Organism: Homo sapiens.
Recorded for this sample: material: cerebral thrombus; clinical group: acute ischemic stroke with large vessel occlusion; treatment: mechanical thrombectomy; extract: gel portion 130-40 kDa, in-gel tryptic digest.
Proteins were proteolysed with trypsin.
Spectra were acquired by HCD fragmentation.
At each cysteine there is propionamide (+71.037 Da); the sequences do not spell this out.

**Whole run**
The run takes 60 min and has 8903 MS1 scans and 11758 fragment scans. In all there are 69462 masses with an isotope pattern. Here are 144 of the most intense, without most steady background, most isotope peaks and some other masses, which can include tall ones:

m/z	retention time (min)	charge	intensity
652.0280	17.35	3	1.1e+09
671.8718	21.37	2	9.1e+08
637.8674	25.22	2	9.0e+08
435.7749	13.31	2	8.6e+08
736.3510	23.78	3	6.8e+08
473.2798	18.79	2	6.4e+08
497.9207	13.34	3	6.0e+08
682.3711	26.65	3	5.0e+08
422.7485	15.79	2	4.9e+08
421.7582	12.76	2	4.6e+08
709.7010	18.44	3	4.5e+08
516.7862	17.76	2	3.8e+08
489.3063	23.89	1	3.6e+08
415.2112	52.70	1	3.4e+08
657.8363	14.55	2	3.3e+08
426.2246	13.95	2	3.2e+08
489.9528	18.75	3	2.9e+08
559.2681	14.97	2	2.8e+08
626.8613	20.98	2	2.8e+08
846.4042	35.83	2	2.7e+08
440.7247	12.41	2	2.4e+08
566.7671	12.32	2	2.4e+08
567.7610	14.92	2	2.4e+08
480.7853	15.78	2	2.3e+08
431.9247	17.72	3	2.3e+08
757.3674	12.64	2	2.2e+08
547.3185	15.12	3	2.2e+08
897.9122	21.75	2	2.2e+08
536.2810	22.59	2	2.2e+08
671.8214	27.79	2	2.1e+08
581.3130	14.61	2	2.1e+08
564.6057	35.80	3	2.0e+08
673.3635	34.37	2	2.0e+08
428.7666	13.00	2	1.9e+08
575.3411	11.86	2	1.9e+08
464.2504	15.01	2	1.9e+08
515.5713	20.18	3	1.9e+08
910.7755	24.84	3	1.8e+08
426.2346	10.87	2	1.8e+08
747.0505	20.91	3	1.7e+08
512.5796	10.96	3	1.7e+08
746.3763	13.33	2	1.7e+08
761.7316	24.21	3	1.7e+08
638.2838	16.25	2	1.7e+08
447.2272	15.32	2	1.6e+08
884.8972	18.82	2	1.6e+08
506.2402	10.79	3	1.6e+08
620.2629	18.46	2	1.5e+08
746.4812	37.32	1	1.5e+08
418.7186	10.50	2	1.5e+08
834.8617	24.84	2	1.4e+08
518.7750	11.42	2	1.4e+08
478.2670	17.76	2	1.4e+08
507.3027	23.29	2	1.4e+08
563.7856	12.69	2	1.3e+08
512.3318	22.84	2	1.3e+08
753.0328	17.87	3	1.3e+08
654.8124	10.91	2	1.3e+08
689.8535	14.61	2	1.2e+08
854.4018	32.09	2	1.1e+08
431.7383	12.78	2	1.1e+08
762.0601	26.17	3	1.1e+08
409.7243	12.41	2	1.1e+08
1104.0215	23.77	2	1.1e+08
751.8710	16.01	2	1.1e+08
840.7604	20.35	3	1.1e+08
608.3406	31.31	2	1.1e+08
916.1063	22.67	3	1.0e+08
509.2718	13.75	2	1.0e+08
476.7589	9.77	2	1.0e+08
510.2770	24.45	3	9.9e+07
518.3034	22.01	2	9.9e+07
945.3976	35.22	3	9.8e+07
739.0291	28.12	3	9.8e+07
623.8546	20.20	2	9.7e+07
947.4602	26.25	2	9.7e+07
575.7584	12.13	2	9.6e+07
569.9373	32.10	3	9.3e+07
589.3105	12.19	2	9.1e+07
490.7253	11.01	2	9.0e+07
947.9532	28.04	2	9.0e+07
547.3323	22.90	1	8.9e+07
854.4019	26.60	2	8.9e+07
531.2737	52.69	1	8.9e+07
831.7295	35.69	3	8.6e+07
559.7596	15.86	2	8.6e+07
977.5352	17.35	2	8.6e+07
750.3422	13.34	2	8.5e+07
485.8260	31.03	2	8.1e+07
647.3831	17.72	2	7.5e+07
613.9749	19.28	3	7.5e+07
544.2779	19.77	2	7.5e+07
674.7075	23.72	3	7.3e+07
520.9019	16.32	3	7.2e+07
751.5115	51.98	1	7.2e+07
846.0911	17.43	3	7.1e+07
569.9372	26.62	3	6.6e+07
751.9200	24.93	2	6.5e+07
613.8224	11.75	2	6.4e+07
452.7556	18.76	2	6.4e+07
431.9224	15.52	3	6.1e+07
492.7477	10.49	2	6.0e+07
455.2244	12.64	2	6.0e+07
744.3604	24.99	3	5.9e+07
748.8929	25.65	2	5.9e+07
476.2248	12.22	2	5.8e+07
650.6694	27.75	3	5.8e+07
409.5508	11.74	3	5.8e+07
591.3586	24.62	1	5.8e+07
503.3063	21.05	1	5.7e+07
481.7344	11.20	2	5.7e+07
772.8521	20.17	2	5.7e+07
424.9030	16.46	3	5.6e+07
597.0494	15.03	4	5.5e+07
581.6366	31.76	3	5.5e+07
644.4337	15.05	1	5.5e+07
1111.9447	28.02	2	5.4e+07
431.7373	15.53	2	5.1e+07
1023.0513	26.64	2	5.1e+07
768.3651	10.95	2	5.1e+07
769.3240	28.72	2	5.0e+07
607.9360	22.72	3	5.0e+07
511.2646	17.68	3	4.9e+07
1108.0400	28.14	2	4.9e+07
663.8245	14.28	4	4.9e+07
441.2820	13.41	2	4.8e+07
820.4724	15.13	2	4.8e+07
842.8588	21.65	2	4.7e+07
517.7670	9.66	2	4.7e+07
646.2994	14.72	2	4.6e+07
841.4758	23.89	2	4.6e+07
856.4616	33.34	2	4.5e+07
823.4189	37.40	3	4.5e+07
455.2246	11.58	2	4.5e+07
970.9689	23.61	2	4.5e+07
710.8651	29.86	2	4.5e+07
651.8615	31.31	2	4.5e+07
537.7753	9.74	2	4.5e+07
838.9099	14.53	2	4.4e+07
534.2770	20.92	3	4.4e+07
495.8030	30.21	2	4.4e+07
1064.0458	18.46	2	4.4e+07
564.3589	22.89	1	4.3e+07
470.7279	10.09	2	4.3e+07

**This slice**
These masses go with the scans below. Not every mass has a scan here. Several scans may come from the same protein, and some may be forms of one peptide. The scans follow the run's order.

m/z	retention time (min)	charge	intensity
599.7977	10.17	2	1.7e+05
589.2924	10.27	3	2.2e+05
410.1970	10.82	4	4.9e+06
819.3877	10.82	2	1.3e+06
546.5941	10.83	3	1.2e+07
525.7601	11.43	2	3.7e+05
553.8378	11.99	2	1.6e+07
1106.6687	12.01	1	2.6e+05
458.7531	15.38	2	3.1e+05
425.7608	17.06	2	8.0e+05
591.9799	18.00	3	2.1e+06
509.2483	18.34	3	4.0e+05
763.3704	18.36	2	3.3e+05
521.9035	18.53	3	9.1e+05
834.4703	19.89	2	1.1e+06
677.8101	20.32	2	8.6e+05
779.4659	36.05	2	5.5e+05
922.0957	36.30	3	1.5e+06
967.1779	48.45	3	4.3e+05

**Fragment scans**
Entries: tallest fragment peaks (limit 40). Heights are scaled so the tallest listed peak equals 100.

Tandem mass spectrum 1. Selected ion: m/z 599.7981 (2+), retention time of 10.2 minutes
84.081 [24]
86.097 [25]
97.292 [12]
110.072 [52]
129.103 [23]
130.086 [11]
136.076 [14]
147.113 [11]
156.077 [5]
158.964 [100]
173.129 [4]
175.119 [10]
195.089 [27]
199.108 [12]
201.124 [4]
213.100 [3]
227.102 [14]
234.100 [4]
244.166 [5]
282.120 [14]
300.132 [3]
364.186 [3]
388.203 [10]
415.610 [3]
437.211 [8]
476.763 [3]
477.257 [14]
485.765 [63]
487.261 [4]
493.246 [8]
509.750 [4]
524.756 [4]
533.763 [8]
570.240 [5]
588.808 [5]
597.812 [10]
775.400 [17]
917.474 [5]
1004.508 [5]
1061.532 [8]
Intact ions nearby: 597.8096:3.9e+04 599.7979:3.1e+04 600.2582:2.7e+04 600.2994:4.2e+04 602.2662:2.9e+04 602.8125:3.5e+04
Identified fragments:
Imm-L/I: 86.10
Imm-H: 110.07
y1+: 175.12
b2+: 195.09
b3+: 282.12
y8+: 917.47
y9+: 1004.51
y10+: 1061.53
Suggested sequence: HGSSDISSPRR [highly likely, 90%]

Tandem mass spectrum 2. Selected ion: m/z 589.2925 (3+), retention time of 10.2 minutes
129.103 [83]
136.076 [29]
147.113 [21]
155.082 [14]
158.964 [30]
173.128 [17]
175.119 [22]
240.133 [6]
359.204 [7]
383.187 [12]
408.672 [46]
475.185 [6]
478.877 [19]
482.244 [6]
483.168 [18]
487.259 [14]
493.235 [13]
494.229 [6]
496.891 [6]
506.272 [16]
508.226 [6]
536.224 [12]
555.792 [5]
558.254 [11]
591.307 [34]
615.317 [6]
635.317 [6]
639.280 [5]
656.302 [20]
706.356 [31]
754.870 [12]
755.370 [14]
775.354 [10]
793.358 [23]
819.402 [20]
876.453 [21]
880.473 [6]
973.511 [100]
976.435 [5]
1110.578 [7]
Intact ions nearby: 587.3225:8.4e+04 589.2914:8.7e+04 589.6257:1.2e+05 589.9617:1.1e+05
Identified fragments:
internal-PG: 155.08
y1+: 175.12
b2-H2O+: 240.13
y3+: 359.20
y9++: 487.26
y4+: 506.27
y10++: 555.79
y11-H2O++: 615.32
y5+: 635.32
b6-NH3+: 639.28
b6+: 656.30
y6+: 706.36
y14++: 754.87
y14++ isotope: 755.37
b7-H2O+: 775.35
b7+: 793.36
y15++: 819.40
y8+: 876.45
y9+: 973.51
y10+: 1110.58
Suggested sequence: KESSSHHPGIAEFPSR [almost certain, 99%]

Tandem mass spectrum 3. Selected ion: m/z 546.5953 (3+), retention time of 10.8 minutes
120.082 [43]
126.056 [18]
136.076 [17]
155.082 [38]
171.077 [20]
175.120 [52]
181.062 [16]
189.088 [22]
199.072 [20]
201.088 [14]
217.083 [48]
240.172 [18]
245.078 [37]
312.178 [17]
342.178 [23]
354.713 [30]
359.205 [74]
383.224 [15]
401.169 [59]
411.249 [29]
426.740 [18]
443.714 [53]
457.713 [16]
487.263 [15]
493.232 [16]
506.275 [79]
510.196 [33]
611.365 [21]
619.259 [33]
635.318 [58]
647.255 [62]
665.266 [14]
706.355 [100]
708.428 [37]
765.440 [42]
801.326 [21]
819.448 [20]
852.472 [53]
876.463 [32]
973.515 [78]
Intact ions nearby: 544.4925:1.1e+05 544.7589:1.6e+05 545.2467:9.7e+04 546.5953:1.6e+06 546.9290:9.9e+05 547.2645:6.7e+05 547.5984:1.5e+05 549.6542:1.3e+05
Against scan 2, the neutral mass is about 128.09 Da lighter. The peaks in common include scan 2's y1+, y3+, y4+, y5+, y6+, y8+, y9+ and y9++. Moved by the same mass: that scan's b7+ to 665.27 (b6+ here).
Identified fragments:
Imm-F: 120.08
internal-PG: 155.08
y1+: 175.12
a2+: 189.09
b2-H2O+: 199.07
internal-AE: 201.09
b2+: 217.08
y3-NH3+: 342.18
y3+: 359.21
b8-H2O++: 401.17
b9-H2O++: 457.71
y9++: 487.26
b10-H2O++: 493.23
y4+: 506.28
b5-H2O+: 510.20
y5+: 635.32
b6-H2O+: 647.26
b6+: 665.27
y6+: 706.36
b8-H2O+: 801.33
y8+: 876.46
y9+: 973.52
Suggested sequence: ESSSHHPGIAEFPSR [almost certain, 99%]

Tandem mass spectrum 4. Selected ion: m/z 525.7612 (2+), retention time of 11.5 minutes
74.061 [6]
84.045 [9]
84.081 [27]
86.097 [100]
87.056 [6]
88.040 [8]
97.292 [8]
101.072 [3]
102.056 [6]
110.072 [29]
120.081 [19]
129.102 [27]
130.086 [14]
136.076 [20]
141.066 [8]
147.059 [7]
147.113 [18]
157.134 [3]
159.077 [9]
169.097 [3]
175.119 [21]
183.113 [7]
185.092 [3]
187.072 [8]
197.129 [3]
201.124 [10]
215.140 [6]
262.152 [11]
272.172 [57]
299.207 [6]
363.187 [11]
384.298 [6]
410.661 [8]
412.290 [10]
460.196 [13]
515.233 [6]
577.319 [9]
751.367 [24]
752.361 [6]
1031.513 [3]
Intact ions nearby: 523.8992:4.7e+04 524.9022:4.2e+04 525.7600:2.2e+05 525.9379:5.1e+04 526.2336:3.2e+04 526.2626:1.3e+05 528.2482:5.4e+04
Identified fragments:
Imm-T: 74.06
Imm-E-H2O: 84.05
Imm-K-NH3: 84.08
Imm-L/I: 86.10
Imm-D: 88.04
Imm-E: 102.06
y1-H2O+: 129.10
y1-NH3+: 130.09
y1+: 147.11
a2+: 159.08
b2+: 187.07
y3+: 363.19
y5+: 577.32
y6+: 751.37
Suggested sequence: ADICTLSEK [almost certain, 99%]

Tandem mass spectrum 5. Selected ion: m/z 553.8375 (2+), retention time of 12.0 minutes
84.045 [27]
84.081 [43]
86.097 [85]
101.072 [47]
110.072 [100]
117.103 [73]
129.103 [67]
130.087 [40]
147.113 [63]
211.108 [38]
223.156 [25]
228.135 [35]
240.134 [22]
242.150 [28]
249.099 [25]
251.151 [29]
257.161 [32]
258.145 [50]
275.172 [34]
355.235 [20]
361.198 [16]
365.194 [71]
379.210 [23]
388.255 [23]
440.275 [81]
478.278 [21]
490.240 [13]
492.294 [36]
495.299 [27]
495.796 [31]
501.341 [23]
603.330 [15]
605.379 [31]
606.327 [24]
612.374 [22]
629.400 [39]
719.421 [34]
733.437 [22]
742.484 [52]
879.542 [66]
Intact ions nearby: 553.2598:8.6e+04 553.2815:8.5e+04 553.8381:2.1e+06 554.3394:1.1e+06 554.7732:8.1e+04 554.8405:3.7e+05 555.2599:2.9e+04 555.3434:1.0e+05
Identified fragments:
Imm-Q-NH3: 84.05
Imm-K-NH3: 84.08
Imm-L/I: 86.10
Imm-Q: 101.07
Imm-H: 110.07
y1-H2O+: 129.10
y1-NH3+: 130.09
y1+: 147.11
b2-NH3+: 211.11
internal-HI-CO: 223.16
b2+: 228.14
internal-IQ: 242.15
internal-HI: 251.15
y2-H2O+: 257.16
y2-NH3+: 258.15
y2+: 275.17
internal-IQL: 355.24
b3+: 365.19
internal-QHI: 379.21
y3+: 388.26
y7++: 440.28
b4+: 478.28
internal-HIQL: 492.29
y8-NH3++: 495.80
y4+: 501.34
y5-NH3+: 612.37
y5+: 629.40
b6+: 719.42
y6+: 742.48
y7+: 879.54
Suggested sequence: VQHIQLLQK [almost certain, 99%]

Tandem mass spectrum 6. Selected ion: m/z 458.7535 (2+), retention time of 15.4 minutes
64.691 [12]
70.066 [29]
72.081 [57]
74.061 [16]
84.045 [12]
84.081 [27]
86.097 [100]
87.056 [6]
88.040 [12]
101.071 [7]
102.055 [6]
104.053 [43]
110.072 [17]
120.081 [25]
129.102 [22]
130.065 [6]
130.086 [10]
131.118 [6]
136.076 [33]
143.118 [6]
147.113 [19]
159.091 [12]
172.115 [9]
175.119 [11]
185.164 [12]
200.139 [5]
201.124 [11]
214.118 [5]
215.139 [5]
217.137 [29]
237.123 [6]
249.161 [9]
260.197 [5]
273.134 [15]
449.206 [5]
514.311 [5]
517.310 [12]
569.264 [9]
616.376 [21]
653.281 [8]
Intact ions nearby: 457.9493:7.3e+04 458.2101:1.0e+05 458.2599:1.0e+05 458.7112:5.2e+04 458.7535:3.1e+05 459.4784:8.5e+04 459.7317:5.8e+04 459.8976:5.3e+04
Identified fragments:
Imm-V: 72.08
Imm-T: 74.06
Imm-Q-NH3: 84.05
Imm-L/I: 86.10
a1+: 87.06
Imm-Q: 101.07
Imm-W: 159.09
y1+: 175.12
a2+: 273.13
y4+: 517.31
y5+: 616.38
Suggested sequence: NWVQTLR [about even, 50%]; else anything else [about even, 50%]

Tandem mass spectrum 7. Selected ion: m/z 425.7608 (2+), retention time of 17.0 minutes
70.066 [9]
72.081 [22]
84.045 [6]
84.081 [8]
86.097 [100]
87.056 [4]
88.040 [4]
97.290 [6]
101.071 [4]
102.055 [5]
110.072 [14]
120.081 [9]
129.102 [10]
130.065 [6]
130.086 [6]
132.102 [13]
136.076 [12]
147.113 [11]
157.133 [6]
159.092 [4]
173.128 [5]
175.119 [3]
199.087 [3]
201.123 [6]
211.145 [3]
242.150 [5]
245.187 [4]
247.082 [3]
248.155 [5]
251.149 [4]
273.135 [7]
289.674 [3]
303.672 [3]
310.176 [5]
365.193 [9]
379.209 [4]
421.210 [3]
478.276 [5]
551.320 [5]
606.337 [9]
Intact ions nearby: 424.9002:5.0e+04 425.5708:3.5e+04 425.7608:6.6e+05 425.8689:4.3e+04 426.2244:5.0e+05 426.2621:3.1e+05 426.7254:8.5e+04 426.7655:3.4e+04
Against scan 5, this peptide measures about 256.15 Da lighter. Shared peaks include that scan's b3+ and b4+. Moved by the same mass: scan 5's y3+ to 132.10 (y1+ here), y4+ to 245.19 (y2+ here).
Identified fragments:
Imm-V: 72.08
Imm-Q-NH3: 84.05
Imm-L/I: 86.10
Imm-Q: 101.07
Imm-H: 110.07
y1+: 132.10
internal-IQ: 242.15
y2+: 245.19
internal-HI: 251.15
b5++: 303.67
b3+: 365.19
internal-QHI: 379.21
b4+: 478.28
b5+: 606.34
Suggested sequence: VQHIQLL [highly likely, 85%]; else anything else [less likely, 15%]

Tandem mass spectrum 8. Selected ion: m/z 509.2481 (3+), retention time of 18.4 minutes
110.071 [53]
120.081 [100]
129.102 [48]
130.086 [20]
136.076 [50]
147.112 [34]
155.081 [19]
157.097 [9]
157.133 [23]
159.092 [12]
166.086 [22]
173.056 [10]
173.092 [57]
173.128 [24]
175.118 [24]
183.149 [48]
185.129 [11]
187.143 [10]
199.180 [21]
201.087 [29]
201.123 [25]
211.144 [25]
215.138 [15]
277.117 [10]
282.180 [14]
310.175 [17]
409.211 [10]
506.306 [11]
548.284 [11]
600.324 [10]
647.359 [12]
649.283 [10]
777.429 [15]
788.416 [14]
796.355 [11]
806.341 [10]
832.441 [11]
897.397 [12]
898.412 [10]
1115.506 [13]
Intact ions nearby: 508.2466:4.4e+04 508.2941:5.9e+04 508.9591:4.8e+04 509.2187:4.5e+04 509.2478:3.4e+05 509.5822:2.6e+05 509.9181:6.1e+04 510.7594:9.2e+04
Identified fragments:
Imm-H: 110.07
Imm-F: 120.08
y1-H2O+: 129.10
y1-NH3+: 130.09
Imm-Y: 136.08
y1+: 147.11
internal-LA-CO: 157.13
a2+: 173.09
internal-PL-CO: 183.15
internal-LA: 185.13
b2+: 201.09
internal-PL: 211.14
internal-PLA: 282.18
y2+: 310.18
y5+: 649.28
y6+: 796.36
y7+: 897.40
y9+: 1115.51
Suggested sequence: AEPLAFTFSHDYK [almost certain, 99%]

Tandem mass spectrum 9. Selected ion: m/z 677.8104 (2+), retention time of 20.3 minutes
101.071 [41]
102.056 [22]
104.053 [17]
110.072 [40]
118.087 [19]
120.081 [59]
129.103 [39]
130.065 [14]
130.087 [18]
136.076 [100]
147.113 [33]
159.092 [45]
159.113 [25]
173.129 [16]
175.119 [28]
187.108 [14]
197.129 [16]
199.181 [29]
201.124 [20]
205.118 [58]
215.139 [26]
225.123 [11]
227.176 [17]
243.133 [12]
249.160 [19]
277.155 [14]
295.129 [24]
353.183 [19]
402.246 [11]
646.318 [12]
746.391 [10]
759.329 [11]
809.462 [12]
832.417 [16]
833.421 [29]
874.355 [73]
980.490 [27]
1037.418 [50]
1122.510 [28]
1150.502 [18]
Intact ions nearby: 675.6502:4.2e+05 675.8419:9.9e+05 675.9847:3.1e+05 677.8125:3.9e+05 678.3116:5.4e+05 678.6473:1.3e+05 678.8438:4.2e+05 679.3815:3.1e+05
Identified fragments:
Imm-E: 102.06
Imm-M: 104.05
y1+: 118.09
Imm-Y: 136.08
y2-H2O+: 187.11
y2+: 205.12
b6+: 759.33
b7+: 874.36
b8+: 1037.42
a9+: 1122.51
b9+: 1150.50
Suggested sequence: RMPCAEDYLSV [almost certain, 99%]

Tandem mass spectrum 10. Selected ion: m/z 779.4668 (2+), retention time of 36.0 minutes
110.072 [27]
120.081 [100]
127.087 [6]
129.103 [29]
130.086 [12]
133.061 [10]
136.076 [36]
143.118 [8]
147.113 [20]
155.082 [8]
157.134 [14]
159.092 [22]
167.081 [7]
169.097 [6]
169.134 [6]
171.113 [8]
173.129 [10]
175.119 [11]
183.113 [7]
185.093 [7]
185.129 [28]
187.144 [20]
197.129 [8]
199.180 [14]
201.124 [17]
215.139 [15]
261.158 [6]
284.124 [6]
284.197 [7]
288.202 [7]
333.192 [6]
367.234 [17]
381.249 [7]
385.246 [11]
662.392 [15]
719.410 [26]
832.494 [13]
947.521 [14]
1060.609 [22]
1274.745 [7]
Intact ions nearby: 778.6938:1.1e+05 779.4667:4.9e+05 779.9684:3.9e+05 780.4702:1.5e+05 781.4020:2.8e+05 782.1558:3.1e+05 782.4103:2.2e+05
Identified fragments:
Imm-F: 120.08
internal-GP-CO: 127.09
y1-H2O+: 129.10
y1-NH3+: 130.09
internal-AV-CO: 143.12
y1+: 147.11
internal-GP: 155.08
a2+: 157.13
internal-AV: 171.11
internal-VT-CO: 173.13
internal-VT-H2O: 183.11
b2+: 185.13
internal-TI-CO: 187.14
internal-TI-H2O: 197.13
internal-VT: 201.12
internal-TI: 215.14
internal-LF: 261.16
b3+: 284.20
b4-H2O+: 367.23
b4+: 385.25
y6+: 662.39
y7+: 719.41
y8+: 832.49
y9+: 947.52
y10+: 1060.61
y12+: 1274.75
Suggested sequence: LAVTILDIGPGTLFK [almost certain, 99%]

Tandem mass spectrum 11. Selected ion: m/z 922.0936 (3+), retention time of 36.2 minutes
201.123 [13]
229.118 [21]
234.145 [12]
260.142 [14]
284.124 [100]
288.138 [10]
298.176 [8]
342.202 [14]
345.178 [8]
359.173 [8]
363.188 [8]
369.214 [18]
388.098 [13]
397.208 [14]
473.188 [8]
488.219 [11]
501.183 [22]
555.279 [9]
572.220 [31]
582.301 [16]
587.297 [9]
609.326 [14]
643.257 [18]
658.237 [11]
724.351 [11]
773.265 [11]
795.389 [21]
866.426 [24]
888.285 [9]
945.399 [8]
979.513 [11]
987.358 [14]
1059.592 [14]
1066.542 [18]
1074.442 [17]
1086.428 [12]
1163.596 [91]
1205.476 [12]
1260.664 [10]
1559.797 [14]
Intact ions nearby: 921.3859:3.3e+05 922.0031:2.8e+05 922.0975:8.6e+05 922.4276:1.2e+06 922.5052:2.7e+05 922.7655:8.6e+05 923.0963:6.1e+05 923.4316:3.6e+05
Identified fragments:
internal-SL: 201.12
internal-EV: 229.12
y2+: 234.15
a2+: 260.14
internal-PAD: 284.12
b2+: 288.14
internal-LPS: 298.18
y3-H2O+: 345.18
b3+: 359.17
y3+: 363.19
internal-PSLA: 369.21
internal-PADL: 397.21
b4+: 488.22
internal-PSLAAD: 555.28
y11++: 582.30
y5+: 609.33
y6+: 724.35
y7+: 795.39
y8+: 866.43
b8+: 945.40
y9+: 979.51
y10+: 1066.54
b9+: 1074.44
y11+: 1163.60
b10+: 1205.48
y15+: 1559.80
Suggested sequence: CIAEVENDEMPADLPSLAADFVESK [almost certain, 99%]

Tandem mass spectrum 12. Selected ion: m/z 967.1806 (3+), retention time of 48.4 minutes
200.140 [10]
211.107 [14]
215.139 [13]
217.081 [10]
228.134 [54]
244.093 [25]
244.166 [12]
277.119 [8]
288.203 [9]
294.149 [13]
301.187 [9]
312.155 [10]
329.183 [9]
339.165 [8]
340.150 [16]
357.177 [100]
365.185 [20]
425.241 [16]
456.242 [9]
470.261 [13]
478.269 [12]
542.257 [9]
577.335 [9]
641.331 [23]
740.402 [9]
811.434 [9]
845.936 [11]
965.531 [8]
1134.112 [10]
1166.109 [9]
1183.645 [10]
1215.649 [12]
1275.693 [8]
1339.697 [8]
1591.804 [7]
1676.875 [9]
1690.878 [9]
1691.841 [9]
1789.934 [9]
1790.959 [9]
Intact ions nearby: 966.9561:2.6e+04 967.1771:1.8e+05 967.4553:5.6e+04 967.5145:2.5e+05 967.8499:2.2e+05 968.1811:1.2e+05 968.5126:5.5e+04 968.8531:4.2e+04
Identified fragments:
a2+: 200.14
b2-NH3+: 211.11
b2+: 228.13
internal-NE: 244.09
y2-NH3+: 277.12
y2+: 294.15
y3-CH4SO+: 301.19
a3+: 329.18
b3-H2O+: 339.17
b3-NH3+: 340.15
b3+: 357.18
y3+: 365.19
internal-NEIV: 456.24
b4+: 470.26
y4+: 478.27
y5-CH4SO+: 577.34
y5+: 641.33
y6+: 740.40
y7+: 811.43
y22-CH4SO++: 1134.11
y22++: 1166.11
y23-CH4SO++: 1183.65
y23++: 1215.65
y12-CH4SO+: 1275.69
y12+: 1339.70
y15+: 1676.88
y16+: 1789.93
Suggested sequence: LNEIVDAANAVISHIDQTALAVYIAM[+15.9949]K [almost certain, 99%]

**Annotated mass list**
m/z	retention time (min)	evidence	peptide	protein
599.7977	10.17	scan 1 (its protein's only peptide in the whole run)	HGSSDISSPRR	BUD13 (rests on one peptide)
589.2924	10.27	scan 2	KESSSHHPGIAEFPSR	FGA
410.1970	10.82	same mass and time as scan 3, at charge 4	ESSSHHPGIAEFPSR	FGA
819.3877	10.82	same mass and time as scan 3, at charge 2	ESSSHHPGIAEFPSR	FGA
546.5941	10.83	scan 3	ESSSHHPGIAEFPSR	FGA
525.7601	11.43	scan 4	ADICTLSEK	ALB
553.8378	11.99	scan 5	VQHIQLLQK	FGA
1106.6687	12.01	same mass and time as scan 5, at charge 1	VQHIQLLQK	FGA
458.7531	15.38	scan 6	NWVQTLR (uncertain)	TPP2, if the peptide is right
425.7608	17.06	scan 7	VQHIQLL	FGA
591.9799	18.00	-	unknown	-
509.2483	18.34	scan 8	AEPLAFTFSHDYK	APOB
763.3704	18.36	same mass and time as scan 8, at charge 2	AEPLAFTFSHDYK	APOB
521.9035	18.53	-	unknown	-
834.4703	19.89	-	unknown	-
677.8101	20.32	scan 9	RMPCAEDYLSV	ALB
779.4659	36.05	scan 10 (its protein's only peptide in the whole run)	LAVTILDIGPGTLFK	ADGRG3 (rests on one peptide)
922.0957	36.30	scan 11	CIAEVENDEMPADLPSLAADFVESK	ALB
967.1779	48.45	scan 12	LNEIVDAANAVISHIDQTALAVYIAM[+15.9949]K	TPP2

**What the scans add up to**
- Scans 2, 3, 5 and 7: 4 peptides of Fibrinogen alpha chain (FGA, P02671). These scans cover residues 149-157 and 558-573 of its 866 residues.
- Scans 4, 9 and 11: 3 peptides of Albumin (ALB, P02768). These scans cover residues 313-337, 469-479 and 535-543 of its 609 residues.